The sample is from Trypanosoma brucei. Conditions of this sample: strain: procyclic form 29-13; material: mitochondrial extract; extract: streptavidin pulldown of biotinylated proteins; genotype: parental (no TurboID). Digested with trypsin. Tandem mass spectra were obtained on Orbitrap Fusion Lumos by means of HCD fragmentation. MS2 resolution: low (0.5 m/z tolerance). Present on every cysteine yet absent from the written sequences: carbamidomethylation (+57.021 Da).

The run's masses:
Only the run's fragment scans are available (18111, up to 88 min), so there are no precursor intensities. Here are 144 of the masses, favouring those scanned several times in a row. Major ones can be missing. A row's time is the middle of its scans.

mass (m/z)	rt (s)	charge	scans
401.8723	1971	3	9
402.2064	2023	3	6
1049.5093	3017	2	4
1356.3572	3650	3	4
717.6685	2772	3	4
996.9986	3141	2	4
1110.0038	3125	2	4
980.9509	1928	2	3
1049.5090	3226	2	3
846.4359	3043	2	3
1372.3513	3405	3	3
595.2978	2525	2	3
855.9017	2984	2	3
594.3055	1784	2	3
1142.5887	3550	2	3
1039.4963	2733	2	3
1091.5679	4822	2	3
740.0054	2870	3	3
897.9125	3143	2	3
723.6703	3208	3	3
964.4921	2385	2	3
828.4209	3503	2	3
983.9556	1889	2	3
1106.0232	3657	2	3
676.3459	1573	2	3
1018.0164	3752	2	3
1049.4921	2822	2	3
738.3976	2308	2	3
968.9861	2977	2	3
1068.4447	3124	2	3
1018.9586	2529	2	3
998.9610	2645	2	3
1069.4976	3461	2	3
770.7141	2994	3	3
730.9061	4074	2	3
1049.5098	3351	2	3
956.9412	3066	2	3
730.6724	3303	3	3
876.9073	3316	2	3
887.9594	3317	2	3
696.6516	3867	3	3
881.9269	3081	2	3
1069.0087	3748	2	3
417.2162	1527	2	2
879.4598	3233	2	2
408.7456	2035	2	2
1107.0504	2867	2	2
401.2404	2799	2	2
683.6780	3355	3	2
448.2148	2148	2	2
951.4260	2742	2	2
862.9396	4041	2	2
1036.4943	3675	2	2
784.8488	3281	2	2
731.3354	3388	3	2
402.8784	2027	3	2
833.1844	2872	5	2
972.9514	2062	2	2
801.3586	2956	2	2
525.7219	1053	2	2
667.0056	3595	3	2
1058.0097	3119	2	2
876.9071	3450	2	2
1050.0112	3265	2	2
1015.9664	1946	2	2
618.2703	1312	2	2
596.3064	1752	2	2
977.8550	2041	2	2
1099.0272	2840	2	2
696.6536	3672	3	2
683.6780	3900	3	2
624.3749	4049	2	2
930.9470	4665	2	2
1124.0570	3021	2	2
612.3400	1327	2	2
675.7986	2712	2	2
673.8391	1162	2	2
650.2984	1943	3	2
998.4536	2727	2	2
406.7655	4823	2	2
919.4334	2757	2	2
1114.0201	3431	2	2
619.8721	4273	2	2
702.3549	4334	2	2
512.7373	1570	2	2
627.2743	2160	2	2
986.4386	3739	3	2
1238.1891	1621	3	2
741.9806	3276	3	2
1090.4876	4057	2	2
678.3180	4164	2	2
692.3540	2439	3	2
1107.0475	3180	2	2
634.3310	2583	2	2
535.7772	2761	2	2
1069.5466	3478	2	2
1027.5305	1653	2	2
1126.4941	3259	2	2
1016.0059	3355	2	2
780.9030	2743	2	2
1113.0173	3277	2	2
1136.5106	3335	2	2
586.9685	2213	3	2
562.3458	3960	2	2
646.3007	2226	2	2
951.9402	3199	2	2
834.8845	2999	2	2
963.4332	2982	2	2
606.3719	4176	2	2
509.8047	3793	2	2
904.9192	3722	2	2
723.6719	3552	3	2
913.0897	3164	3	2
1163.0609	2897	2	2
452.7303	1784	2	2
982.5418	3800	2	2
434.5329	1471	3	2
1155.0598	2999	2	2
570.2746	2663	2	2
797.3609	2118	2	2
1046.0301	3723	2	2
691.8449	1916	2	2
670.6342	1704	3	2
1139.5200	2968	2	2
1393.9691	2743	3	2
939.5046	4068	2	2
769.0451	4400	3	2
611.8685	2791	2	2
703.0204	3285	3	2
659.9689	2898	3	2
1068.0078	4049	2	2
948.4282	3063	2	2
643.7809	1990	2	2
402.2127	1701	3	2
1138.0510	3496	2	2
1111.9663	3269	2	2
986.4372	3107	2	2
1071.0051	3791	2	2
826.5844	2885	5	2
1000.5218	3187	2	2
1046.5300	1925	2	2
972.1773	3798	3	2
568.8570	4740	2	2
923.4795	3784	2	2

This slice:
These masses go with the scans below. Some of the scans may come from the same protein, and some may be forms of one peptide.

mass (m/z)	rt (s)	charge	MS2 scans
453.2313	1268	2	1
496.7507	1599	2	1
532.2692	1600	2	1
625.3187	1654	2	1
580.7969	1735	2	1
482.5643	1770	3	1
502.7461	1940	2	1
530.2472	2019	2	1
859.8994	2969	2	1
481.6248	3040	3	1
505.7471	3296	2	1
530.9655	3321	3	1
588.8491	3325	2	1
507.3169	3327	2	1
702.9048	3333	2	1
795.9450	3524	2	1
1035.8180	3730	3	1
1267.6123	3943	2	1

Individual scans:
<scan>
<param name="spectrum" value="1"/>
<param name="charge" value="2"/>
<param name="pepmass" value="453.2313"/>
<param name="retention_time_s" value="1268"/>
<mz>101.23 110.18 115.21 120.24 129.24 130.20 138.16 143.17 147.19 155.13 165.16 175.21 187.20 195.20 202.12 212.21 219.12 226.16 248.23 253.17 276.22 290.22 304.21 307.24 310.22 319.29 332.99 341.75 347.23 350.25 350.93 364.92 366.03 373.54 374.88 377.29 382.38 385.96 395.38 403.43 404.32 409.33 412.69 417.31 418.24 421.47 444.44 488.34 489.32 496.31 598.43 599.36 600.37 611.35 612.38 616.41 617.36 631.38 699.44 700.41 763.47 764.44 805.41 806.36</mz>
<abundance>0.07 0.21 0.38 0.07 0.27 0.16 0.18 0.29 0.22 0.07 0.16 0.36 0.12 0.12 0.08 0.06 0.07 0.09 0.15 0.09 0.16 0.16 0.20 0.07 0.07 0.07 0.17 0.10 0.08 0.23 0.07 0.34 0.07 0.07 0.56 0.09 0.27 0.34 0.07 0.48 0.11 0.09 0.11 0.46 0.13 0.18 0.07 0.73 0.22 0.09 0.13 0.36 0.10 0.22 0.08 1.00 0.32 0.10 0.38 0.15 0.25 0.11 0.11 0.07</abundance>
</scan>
Sequence: AAM[Oxidation]QALER, probability 99%
From: Acetyl-CoA carboxylase, putative (Tb08.10K10.720, Q57YR7)
Assigned peaks:
ion	m/z
y5	616.41
y4	488.34
y3	417.31
a2	115.21
y1	175.21
y5 M+1	617.36
b2	143.17
y6(2+)	382.38
y6	763.47
y2	304.21
b3	290.22
y5-18	598.43
y6 M+1	764.44
prec-18(2+)	444.44

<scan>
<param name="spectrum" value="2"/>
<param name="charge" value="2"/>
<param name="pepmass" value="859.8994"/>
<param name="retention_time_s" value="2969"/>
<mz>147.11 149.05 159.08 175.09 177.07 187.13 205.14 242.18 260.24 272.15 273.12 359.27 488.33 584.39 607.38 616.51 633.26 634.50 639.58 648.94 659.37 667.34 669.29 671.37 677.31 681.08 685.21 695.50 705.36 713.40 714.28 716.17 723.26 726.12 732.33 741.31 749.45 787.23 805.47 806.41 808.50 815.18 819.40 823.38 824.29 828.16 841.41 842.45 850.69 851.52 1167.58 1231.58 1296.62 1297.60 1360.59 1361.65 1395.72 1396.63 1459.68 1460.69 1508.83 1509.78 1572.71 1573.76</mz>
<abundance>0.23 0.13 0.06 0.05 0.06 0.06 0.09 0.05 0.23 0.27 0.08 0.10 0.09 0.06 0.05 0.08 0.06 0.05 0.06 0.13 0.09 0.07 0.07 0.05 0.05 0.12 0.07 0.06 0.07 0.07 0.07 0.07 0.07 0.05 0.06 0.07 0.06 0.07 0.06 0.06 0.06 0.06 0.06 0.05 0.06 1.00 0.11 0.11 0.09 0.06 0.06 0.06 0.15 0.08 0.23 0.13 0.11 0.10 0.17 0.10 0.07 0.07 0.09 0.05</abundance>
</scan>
Sequence: GFSGGM[Oxidation]RDMFEEVLK, probability 60%; or GFSGGMRDM[Oxidation]FEEVLK, probability 35%
From: Acetyl-CoA carboxylase, putative (Tb08.10K10.720, Q57YR7)
Assigned peaks under the best match:
ion	m/z
y2	260.24
y1	147.11
b12	1360.59
b13	1459.68
y10-17	1296.62
b12 M+1	1361.65
b12(2+)	681.08
b13 M+1	1460.69
y3	359.27
prec-18(2+)	850.69
b2	205.14
y4	488.33
b14	1572.71
y10-17 M+1	1297.60
y12-18(2+)	705.36
b8	824.29
a2	177.07
b11	1231.58
b2-18	187.13
y2-18	242.18
b14 M+1	1573.76

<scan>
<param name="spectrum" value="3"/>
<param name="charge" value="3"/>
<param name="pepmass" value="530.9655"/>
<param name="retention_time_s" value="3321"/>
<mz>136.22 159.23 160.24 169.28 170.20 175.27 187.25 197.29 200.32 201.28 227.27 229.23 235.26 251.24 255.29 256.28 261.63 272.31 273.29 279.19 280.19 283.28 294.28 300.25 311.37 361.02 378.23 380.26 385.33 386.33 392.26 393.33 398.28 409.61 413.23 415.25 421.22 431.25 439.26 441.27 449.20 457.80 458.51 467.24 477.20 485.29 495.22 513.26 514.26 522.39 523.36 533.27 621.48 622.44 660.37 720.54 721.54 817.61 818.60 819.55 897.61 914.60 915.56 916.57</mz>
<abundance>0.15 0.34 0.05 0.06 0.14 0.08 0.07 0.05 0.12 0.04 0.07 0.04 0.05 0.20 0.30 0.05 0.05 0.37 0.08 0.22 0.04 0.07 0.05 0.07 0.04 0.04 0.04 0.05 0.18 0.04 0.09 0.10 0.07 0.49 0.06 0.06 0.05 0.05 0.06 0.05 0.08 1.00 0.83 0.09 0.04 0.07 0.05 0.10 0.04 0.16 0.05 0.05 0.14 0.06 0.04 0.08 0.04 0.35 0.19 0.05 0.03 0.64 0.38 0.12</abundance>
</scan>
Sequence: WLDYVPPVVHPLR, probability 99%
From: Acetyl-CoA carboxylase, putative (Tb08.10K10.720, Q57YR7)
Assigned peaks:
ion	m/z
y8(2+)	457.80
y8	914.60
y7(2+)	409.61
y8 M+1	915.56
a2	272.31
y7	817.61
W immonium	159.23
y7 M+1	818.60
y3	385.33
y4	522.39
Y immonium	136.22
y5	621.48
y10(3+)	393.33
y6	720.54
y1	175.27
b2	300.25
b3	415.25
y5 M+1	622.44
y4 M+1	523.36
y3 M+1	386.33
y6(2+)	361.02
y6 M+1	721.54
y8-17	897.61

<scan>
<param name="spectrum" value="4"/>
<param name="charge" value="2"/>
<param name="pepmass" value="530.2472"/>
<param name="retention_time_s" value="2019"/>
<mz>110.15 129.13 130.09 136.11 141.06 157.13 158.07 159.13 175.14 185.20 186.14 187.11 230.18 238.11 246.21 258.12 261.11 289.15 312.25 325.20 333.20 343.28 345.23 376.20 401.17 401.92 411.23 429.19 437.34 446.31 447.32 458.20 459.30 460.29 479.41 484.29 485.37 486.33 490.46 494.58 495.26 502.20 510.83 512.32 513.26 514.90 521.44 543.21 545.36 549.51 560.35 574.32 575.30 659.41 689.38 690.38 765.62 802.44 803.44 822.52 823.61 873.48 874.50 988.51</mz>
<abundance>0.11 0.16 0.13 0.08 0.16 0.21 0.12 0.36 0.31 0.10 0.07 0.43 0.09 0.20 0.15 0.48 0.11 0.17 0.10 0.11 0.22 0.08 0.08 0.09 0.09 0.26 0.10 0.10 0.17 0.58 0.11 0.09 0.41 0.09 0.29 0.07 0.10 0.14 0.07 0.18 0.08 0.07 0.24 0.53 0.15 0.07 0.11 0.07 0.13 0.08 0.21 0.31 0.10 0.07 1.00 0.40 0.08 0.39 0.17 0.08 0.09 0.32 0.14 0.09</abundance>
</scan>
Sequence: ADALDDFHR, probability 99%
From: Acetyl-CoA carboxylase, putative (Tb08.10K10.720, Q57YR7)
Assigned peaks:
ion	m/z
y5	689.38
b3	258.12
b2	187.11
y3	459.30
y5 M+1	690.38
y6	802.44
a2	159.13
y7	873.48
y1	175.14
y4	574.32
y6(2+)	401.92
y1-18	157.13
y6 M+1	803.44
y7(2+)	437.34
b5	486.33
y7 M+1	874.50
H immonium	110.15
prec-18(2+)	521.44
y4 M+1	575.30
y2	312.25
a3	230.18
y3 M+1	460.29
y8	988.51
y5(2+)	345.23
a4	343.28

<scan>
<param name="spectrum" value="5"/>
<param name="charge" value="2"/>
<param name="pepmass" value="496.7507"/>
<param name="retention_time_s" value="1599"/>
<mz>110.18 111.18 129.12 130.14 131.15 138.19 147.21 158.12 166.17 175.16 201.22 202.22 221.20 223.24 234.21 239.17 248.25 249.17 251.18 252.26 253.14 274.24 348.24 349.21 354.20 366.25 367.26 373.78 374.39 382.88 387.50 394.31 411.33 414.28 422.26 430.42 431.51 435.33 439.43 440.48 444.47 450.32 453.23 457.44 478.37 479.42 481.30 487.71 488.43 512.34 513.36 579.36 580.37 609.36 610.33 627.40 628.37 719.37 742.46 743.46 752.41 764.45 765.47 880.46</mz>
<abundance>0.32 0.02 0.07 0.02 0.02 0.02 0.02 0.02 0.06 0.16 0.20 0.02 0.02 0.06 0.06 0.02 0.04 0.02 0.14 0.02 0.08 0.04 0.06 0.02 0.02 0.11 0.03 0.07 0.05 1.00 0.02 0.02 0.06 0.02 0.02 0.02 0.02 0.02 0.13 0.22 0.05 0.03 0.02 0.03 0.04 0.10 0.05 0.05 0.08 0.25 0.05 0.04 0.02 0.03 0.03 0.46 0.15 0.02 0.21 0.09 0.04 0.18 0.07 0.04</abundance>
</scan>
Sequence: DLHDTHVR, probability 99%
From: Acetyl-CoA carboxylase, putative (Tb08.10K10.720, Q57YR7)
Assigned peaks:
ion	m/z
y6(2+)	382.88
y5	627.40
H immonium	110.18
y4	512.34
a2	201.22
y6	764.45
y1	175.16
y5 M+1	628.37
y7(2+)	439.43
b3	366.25
y6 M+1	765.47
b3-18	348.24
y3	411.33
y4 M+1	513.36
b4	481.30
y2	274.24
y5-17	610.33
y5-18	609.36
b3 M+1	367.26
b6	719.37

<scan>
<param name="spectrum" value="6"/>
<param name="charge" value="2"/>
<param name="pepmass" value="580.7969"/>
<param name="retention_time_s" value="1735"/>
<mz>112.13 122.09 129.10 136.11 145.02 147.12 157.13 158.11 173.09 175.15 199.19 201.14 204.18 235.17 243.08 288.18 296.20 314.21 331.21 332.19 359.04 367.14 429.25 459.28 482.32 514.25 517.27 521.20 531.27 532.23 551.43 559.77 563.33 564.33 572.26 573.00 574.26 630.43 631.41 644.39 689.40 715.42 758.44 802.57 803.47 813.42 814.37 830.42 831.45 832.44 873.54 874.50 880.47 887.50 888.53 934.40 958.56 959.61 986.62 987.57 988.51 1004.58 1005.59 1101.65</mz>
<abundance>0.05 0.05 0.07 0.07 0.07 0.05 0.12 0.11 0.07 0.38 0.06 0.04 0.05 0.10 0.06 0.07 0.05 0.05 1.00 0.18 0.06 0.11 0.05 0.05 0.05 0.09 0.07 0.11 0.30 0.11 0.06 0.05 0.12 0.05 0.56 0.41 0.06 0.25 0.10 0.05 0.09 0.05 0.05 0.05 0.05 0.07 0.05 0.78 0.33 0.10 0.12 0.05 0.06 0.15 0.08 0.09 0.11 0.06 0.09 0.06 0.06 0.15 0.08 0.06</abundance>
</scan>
Sequence: RMAGDLADGVR, probability 99%
From: Acetyl-CoA carboxylase, putative (Tb08.10K10.720, Q57YR7)
Assigned peaks:
ion	m/z
a3 or y3	331.21
b8	830.42
prec-18(2+)	572.26
y1	175.15
b8 M+1	831.45
b5	531.27
y6	630.43
y10	1004.58
b9	887.50
y9	873.54
y1-18	157.13
b5 M+1	532.23
a10	958.56
y6 M+1	631.41
b10	986.62
b5-17	514.25
y10 M+1	1005.59
b9 M+1	888.53
b2	288.18
b8-17	813.42
a1	129.10
y5	517.27
y8	802.57
y9 M+1	874.50
b7	715.42
y3-17	314.21
b6	644.39
y4-17	429.25

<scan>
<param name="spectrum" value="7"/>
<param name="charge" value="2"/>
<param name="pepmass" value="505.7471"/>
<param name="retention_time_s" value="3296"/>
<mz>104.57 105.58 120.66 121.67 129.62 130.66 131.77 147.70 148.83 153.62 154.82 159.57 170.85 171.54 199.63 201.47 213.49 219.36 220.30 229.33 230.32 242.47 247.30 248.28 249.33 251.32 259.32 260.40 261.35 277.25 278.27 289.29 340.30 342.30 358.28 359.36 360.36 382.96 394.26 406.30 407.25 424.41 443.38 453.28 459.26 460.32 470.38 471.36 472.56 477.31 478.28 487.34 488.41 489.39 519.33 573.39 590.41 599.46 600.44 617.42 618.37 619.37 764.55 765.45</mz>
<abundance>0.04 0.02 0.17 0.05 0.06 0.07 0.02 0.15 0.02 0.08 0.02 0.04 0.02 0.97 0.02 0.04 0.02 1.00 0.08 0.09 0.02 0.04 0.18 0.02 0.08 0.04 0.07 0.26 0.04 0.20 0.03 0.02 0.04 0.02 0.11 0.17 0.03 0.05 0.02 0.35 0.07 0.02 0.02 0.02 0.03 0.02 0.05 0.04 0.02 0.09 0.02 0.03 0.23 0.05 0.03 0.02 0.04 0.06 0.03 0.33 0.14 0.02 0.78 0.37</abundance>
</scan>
Sequence: DMFEEVLK, probability 99%
From: Acetyl-CoA carboxylase, putative (Tb08.10K10.720, Q57YR7)
Assigned peaks:
ion	m/z
a2	219.36
y6	764.55
y6 M+1	765.45
y5	617.42
y2	260.40
y4	488.41
b2	247.30
y3	359.36
y5 M+1	618.37
y5-18	599.46
y4 M+1	489.39
y4-18	470.38
y3 M+1	360.36
y3-17	342.30

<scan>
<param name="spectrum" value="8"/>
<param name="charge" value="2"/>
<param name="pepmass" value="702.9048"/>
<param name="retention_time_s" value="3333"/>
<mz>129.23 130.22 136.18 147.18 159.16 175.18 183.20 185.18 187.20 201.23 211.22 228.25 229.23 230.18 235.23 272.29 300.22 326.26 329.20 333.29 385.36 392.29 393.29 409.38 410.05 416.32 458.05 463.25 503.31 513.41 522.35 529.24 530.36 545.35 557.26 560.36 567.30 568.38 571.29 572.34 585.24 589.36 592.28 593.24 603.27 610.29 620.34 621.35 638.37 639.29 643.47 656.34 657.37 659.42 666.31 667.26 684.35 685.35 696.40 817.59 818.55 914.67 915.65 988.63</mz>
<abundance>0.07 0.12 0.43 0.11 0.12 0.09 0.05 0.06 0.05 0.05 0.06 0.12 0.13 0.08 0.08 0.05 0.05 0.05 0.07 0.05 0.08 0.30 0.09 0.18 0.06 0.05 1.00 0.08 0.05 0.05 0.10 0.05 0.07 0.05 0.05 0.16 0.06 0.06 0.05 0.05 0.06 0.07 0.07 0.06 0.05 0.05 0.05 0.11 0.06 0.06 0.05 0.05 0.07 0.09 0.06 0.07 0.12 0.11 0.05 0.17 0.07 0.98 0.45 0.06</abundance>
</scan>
Against scan 3, the neutral mass is about 186.08 Da lighter. Shared peaks include scan 3's y1, y3, y4, y5, y7, y7(2+), y8 and y8(2+). Shifted by that mass: that scan's b3 to 229.23 (b2 here).
Sequence: LDYVPPVVHPLR, probability 99%
From: Acetyl-CoA carboxylase, putative (Tb08.10K10.720, Q57YR7)
Assigned peaks:
ion	m/z
y8(2+)	458.05
y8	914.67
y8 M+1	915.65
Y immonium	136.18
b3	392.29
y7(2+)	409.38
y7	817.59
a5	560.36
b2	229.23
y5	621.35
y4	522.35
b3 M+1	393.29
y1	175.18
a4	463.25
y3	385.36
y7 M+1	818.55
b2-18	211.22
a2	201.23

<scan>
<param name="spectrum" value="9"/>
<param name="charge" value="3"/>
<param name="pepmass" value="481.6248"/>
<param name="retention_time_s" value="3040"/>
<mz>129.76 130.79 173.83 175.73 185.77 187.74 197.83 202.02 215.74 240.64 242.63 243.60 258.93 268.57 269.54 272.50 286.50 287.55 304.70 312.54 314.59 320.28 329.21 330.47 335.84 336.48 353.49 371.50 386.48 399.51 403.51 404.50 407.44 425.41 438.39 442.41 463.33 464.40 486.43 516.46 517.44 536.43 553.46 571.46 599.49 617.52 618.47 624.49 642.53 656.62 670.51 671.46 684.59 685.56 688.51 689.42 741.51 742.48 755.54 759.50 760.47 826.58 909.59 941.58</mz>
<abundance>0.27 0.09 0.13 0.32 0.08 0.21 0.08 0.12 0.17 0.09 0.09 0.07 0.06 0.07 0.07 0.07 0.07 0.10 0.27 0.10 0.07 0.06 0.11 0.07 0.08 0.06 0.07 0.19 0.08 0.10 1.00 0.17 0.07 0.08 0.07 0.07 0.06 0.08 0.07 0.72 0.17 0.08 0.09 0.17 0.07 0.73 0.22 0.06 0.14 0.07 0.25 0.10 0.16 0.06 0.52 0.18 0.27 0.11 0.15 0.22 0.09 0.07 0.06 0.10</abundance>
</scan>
Sequence: LKELSLAATLVER, probability 99%
From: Acetyl-CoA carboxylase, putative (Tb08.10K10.720, Q57YR7)
Assigned peaks:
ion	m/z
y3	403.51
y5	617.52
y4	516.46
y6	688.51
y6-18	670.51
y7	759.50
y5 M+1	618.47
b3 or y7-18(2+)	371.50
y6 M+1	689.42
y3 M+1	404.50
y4 M+1	517.44
b5	571.46
b6	684.59
b7	755.54
y6-18 M+1	671.46
b5-18	553.46
y7 M+1	760.47
b9(2+)	464.40
y6-18(2+)	335.84
y5-18	599.49
b8	826.58
b5(2+)	286.50
b6 M+1	685.56
y4(2+)	258.93

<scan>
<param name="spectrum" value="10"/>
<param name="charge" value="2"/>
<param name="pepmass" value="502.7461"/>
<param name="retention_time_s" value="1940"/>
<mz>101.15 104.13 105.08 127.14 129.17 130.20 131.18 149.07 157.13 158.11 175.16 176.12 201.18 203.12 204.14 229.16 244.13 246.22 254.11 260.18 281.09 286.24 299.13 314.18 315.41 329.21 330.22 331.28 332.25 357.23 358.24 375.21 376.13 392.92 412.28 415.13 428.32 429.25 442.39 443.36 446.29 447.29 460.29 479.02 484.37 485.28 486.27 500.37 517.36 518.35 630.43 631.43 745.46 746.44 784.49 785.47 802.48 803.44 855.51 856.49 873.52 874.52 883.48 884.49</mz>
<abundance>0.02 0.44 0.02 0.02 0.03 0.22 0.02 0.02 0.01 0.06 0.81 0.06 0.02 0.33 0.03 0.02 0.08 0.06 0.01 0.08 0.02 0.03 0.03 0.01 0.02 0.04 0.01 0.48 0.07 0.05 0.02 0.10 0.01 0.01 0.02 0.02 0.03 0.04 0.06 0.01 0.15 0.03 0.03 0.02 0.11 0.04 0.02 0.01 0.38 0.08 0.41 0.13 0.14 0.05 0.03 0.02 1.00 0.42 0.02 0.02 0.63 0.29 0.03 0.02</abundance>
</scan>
Relative to scan 6, the neutral mass is about 156.10 Da lighter. Shared peaks include scan 6's y5, y6, y8 and y9. Shifted by that mass: scan 6's b5 to 375.21 (b4 here).
Sequence: MAGDLADGVR, probability 99%
From: Acetyl-CoA carboxylase, putative (Tb08.10K10.720, Q57YR7)
Assigned peaks:
ion	m/z
y8	802.48
y1 or a2	175.16
y9	873.52
y3	331.28
y8 M+1	803.44
y6	630.43
y5	517.36
b2	203.12
y9 M+1	874.52
y4	446.29
y7	745.46
y6 M+1	631.43
b4	375.21
b3	260.18
y5 M+1	518.35
y1-17	158.11
y7 M+1	746.44
b4-18	357.23
y4-17	429.25
a5	460.29
y8-18	784.49
y4 M+1	447.29
b4-18 M+1	358.24
b4 M+1	376.13

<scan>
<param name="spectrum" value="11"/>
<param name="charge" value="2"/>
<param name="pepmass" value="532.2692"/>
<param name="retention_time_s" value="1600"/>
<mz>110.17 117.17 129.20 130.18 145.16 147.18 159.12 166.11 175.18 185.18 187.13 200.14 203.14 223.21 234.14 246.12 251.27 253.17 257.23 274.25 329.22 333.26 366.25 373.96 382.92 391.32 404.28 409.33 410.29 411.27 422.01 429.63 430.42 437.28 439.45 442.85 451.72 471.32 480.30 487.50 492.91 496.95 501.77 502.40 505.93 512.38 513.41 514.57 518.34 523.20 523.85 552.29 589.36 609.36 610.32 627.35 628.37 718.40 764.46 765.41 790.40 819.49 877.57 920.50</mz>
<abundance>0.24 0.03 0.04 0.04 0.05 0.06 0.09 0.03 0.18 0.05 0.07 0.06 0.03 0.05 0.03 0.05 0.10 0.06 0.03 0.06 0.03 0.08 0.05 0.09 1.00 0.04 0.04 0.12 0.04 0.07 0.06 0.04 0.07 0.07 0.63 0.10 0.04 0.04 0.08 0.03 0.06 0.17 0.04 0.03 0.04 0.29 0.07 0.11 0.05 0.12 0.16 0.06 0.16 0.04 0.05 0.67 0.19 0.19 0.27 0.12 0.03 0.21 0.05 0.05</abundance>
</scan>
Compared with scan 5, this peptide measures about 71.04 Da heavier. Recurring here: scan 5's y1, y2, y3, y4, y5, y6, y6(2+) and y7(2+). Shifted by that mass: that scan's b3 to 437.28 (b4 here), b4 to 552.29 (b5 here), b6 to 790.40 (b7 here).
Sequence: ADLHDTHVR, probability 99%
From: Acetyl-CoA carboxylase, putative (Tb08.10K10.720, Q57YR7)
Assigned peaks:
ion	m/z
y6(2+)	382.92
y5	627.35
y7(2+)	439.45
y4	512.38
y6	764.46
H immonium	110.17
y5 M+1	628.37
y1	175.18
y8(2+)	496.95
y6 M+1	765.41
prec-18(2+)	523.20
a2	159.12
y6-18(2+)	373.96
y3	411.27
b4	437.28
y4 M+1	513.41
b2	187.13
b5	552.29
y2	274.25
y7	877.57
y5-17	610.32
y5-18	609.36
b7	790.40

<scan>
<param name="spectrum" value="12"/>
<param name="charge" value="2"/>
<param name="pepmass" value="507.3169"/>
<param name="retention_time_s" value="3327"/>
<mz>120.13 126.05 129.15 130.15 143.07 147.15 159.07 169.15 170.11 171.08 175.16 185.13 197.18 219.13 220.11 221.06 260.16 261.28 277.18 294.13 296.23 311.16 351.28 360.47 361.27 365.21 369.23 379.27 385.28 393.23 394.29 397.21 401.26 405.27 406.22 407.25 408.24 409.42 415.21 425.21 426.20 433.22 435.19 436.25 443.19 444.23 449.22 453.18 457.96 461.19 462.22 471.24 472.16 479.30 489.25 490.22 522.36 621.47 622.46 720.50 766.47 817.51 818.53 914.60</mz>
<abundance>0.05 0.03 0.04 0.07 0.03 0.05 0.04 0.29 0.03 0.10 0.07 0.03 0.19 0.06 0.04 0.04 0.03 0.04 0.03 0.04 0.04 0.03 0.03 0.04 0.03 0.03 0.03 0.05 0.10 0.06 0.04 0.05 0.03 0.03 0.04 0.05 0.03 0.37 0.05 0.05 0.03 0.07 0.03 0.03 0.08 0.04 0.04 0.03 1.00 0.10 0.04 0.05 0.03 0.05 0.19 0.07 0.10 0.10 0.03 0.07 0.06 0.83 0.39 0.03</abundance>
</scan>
Compared with scan 8, the neutral mass is about 391.18 Da lighter. Shared peaks include scan 8's y1, y3, y4, y5, y7, y7(2+), y8 and y8(2+).
Sequence: VPPVVHPLR, probability 99%
From: Acetyl-CoA carboxylase, putative (Tb08.10K10.720, Q57YR7)
Assigned peaks:
ion	m/z
y8(2+)	457.96
y7	817.51
y7 M+1	818.53
y7(2+)	409.42
a2	169.15
b2	197.18
y5	621.47
y4	522.36
y3	385.28
y6	720.50
y1	175.16
b4	393.23
b3	294.13
y5 M+1	622.46
y8	914.60

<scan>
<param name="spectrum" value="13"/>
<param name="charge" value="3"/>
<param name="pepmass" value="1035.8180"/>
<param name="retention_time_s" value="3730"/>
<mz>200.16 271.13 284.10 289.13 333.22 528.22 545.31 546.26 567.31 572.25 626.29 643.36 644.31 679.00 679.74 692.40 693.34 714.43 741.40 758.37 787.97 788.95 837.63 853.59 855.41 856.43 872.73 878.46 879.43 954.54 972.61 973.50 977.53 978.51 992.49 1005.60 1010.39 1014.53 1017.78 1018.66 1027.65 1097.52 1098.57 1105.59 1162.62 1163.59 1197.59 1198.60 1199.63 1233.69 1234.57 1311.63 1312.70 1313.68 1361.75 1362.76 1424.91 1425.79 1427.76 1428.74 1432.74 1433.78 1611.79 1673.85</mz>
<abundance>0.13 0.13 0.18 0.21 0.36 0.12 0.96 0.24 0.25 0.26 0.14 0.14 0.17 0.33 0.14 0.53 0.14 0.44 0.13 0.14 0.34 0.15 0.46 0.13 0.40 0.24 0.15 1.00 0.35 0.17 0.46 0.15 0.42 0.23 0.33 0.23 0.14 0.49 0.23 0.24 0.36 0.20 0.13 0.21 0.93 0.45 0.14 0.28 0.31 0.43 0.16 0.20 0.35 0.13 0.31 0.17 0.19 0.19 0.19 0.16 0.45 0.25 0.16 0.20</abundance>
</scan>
Sequence: CKPADPADPTSSEAFVAQAGQVWFPDSAR, probability 99%
From: Acetyl-CoA carboxylase, putative (Tb08.10K10.720, Q57YR7)
Assigned peaks:
ion	m/z
y7	878.46
y5	545.31
y10	1162.62
y6	692.40
b16(2+)	837.63
b19(2+)	972.61
y10 M+1	1163.59
y13	1432.74
b14(2+)	714.43
y11	1233.69
y8	977.53
b8	855.41
y3	333.22
y7 M+1	879.43
b15(2+)	787.97
b13(2+)	679.00
y12	1361.75
b23-18(2+)	1198.60
b5	572.25
y13 M+1	1433.78
y5 M+1	546.26
b8 M+1	856.43
y8 M+1	978.51
b2	289.13
y9	1105.59
b16	1673.85
b14	1427.76
y12 M+1	1362.76
y11 M+1	1234.57
b14 M+1	1428.74
y6 M+1	693.34
b2-18	271.13
y5-17	528.22

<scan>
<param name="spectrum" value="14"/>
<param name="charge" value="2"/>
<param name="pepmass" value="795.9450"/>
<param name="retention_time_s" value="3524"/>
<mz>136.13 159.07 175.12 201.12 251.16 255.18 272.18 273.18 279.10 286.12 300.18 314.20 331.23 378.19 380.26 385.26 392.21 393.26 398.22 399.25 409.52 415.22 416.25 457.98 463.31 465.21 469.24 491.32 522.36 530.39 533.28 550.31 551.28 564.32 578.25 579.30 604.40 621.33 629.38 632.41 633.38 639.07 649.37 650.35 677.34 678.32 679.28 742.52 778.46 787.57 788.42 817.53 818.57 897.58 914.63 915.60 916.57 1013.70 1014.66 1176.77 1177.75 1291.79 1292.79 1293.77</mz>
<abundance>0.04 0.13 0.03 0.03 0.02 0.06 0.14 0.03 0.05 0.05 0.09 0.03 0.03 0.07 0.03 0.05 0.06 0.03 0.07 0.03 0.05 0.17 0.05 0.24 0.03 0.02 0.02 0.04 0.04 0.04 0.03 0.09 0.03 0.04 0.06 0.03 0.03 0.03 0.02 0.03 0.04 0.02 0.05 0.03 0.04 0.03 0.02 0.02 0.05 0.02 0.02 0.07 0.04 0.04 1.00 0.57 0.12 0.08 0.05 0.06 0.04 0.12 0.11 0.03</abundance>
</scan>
The same neutral mass as scan 3, at another charge, but 3 min later. Shared peaks include that scan's b3, y1, y3, y4, y5, y7, y8 and y8(2+).
Sequence: WLDYVPPVVHPLR, probability 95%
From: Acetyl-CoA carboxylase, putative (Tb08.10K10.720, Q57YR7)
Assigned peaks:
ion	m/z
y8	914.63
y8 M+1	915.60
y8(2+)	457.98
b3	415.22
a2	272.18
y11	1291.79
y11 M+1	1292.79
b2	300.18
a4	550.31
y9	1013.70
y7	817.53
b4	578.25
y10	1176.77
y9 M+1	1014.66
y3	385.26
b3 M+1	416.25
a5	649.37
y4	522.36
y8-17	897.58
y7 M+1	818.57
y10 M+1	1177.75
Y immonium	136.13
b5	677.34
y5	621.33
y5-17	604.40
b4 M+1	579.30
y1	175.12

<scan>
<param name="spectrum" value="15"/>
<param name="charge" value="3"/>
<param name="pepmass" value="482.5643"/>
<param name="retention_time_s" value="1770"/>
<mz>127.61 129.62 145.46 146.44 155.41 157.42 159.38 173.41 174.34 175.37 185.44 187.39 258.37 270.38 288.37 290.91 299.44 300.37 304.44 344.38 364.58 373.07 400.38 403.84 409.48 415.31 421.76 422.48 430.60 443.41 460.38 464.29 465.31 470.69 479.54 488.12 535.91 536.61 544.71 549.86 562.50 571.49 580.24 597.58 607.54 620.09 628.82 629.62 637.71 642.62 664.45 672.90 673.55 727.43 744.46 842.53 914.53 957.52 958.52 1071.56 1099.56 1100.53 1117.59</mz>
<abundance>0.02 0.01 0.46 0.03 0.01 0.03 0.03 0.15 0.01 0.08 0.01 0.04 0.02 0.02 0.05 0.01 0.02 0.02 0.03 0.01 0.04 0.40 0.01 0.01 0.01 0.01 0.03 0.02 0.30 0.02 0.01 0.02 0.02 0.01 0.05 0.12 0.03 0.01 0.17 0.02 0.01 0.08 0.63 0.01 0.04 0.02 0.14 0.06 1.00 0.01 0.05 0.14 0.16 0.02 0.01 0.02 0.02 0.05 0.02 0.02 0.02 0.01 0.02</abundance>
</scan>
Sequence: TADALDDFHRER, probability 99%
From: Acetyl-CoA carboxylase, putative (Tb08.10K10.720, Q57YR7)
Assigned peaks:
ion	m/z
y10(2+)	637.71
y9(2+)	580.24
a2	145.46
y5(2+)	373.07
y6(2+)	430.60
y8(2+)	544.71
b2	173.41
y11(2+)	672.90
y7(2+)	488.12
y1	175.37
b3	288.37
y7-17	957.52
y1-18	157.42
y2	304.44
y7-17 M+1	958.52

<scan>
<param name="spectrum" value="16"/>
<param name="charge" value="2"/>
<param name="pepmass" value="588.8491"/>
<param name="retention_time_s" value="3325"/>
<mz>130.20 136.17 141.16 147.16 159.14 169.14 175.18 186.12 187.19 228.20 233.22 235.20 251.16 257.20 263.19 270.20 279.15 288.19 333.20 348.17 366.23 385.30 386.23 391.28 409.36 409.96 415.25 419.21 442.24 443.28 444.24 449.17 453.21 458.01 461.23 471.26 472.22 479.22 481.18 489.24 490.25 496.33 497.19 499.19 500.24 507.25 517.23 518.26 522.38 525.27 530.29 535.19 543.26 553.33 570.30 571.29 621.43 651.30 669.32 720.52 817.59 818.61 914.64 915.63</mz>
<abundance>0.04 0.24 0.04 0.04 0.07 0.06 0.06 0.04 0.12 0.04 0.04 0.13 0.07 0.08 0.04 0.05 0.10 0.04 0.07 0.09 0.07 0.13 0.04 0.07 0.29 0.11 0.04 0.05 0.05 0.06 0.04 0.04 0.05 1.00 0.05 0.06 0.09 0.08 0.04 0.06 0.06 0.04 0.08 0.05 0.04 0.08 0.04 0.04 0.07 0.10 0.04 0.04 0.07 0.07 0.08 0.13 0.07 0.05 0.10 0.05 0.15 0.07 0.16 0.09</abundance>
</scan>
Against scan 12, the neutral mass is about 163.06 Da heavier. Recurring here: that scan's y3, y4, y5, y6, y7, y7(2+), y8 and y8(2+).
Sequence: YVPPVVHPLR, probability 99%
From: Acetyl-CoA carboxylase, putative (Tb08.10K10.720, Q57YR7)
Assigned peaks:
ion	m/z
y8(2+)	458.01
y7(2+)	409.36
y8	914.64
y7	817.59
a2	235.20
y3	385.30
y8 M+1	915.63
y9(2+)	507.25
y7 M+1	818.61
y4	522.38
y5	621.43
y1	175.18
y6	720.52
y3 M+1	386.23
y2	288.19
b2	263.19

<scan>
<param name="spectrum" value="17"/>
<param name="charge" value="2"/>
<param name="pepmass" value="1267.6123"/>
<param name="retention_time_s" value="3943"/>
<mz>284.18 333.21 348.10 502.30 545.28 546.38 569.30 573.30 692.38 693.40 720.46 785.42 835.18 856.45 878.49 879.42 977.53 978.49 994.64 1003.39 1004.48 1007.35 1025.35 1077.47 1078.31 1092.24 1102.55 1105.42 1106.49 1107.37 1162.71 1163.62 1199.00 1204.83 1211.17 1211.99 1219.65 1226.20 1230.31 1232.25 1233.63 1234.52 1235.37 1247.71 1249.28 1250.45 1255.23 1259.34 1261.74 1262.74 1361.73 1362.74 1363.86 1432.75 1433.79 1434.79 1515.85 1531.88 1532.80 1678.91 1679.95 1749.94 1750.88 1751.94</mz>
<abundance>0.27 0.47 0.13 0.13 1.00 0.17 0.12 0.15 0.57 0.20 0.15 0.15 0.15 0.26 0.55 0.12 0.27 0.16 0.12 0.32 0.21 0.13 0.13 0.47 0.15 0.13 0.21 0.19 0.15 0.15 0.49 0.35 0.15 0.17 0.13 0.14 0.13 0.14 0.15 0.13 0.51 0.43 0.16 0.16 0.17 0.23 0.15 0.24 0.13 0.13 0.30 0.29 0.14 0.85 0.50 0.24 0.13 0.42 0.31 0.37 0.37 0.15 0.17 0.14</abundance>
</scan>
Relative to scan 13, this peptide measures about 571.22 Da lighter. Recurring here: scan 13's y5, y6, y7, y8, y10, y11, y12 and y13. Shifted by that mass: that scan's b8 to 284.18 (b3 here), b14 to 856.45 (b9 here), b16 to 1102.55 (b11 here).
Sequence: PADPTSSEAFVAQAGQVWFPDSAR, probability 90%
From: Acetyl-CoA carboxylase, putative (Tb08.10K10.720, Q57YR7)
Assigned peaks:
ion	m/z
y5	545.28
y13	1432.75
y6	692.38
y7	878.49
y11	1233.63
y13 M+1	1433.79
y10	1162.71
y20(2+)	1077.47
y3	333.21
y11 M+1	1234.52
y14	1531.88
y15 M+1	1679.95
y15	1678.91
y10 M+1	1163.62
b10	1003.39
y14 M+1	1532.80
y12	1361.73
y12 M+1	1362.74
y8	977.53
b3	284.18
b9	856.45
b11	1102.55
b10 M+1	1004.48
y6 M+1	693.40
y5 M+1	546.38
y16 M+1	1750.88
y8 M+1	978.49
b8	785.42
y16	1749.94
y7 M+1	879.42
b6	569.30

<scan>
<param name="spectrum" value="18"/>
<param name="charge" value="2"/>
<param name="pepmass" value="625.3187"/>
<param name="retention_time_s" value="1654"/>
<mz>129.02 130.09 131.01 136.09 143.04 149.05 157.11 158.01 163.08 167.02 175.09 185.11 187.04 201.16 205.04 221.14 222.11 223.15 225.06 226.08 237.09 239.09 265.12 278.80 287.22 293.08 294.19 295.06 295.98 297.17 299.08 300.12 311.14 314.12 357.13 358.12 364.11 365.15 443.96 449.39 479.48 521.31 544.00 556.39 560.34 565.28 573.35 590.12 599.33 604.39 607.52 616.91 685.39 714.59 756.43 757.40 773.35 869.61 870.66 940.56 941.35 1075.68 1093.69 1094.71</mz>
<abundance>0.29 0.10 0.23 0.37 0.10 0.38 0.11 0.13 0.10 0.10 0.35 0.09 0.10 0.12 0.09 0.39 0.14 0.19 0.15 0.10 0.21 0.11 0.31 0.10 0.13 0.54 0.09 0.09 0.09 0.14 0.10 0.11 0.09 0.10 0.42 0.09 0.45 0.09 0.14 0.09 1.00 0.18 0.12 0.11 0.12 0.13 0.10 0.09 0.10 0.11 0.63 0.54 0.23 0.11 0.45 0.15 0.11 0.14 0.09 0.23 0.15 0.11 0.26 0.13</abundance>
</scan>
Sequence: YEALAEQNRR, probability 99%
Assigned peaks:
ion	m/z
y8(2+)	479.48
b2	293.08
b3	364.11
y1	175.09
a2	265.12
y7(2+)	443.96
y1-17	158.01
y9(2+)	544.00
y6	773.35
b9	1075.68
y1-18	157.11
y2-17	314.12
y4	573.35
b3 M+1	365.15

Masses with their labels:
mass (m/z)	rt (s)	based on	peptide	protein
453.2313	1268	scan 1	AAM[Oxidation]QALER	Tb08.10K10.720
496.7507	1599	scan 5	DLHDTHVR	Tb08.10K10.720
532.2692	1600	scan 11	ADLHDTHVR	Tb08.10K10.720
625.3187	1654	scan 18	YEALAEQNRR	-
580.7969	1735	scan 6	RMAGDLADGVR	Tb08.10K10.720
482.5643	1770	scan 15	TADALDDFHRER	Tb08.10K10.720
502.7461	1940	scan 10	MAGDLADGVR	Tb08.10K10.720
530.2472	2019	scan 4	ADALDDFHR	Tb08.10K10.720
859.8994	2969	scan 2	GFSGGM[Oxidation]RDMFEEVLK (site uncertain)	Tb08.10K10.720
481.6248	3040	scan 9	LKELSLAATLVER	Tb08.10K10.720
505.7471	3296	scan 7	DMFEEVLK	Tb08.10K10.720
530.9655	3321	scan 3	WLDYVPPVVHPLR	Tb08.10K10.720
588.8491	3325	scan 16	YVPPVVHPLR	Tb08.10K10.720
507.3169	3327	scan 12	VPPVVHPLR	Tb08.10K10.720
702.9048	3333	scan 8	LDYVPPVVHPLR	Tb08.10K10.720
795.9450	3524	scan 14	WLDYVPPVVHPLR	Tb08.10K10.720
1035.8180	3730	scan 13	CKPADPADPTSSEAFVAQAGQVWFPDSAR	Tb08.10K10.720
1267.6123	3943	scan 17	PADPTSSEAFVAQAGQVWFPDSAR	Tb08.10K10.720

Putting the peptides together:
- Scans 1, 2, 3, 4, 5, 6, 7, 8, 9, 10, 11, 12, 13, 14, 15, 16 and 17: 16 peptides of Acetyl-CoA carboxylase, putative (Tb08.10K10.720, Q57YR7). These scans cover residues 1751-1763, 1848-1876, 1878-1889, 1900-1914, 2024-2032, 2060-2083 and 2170-2177 of its 2181 residues.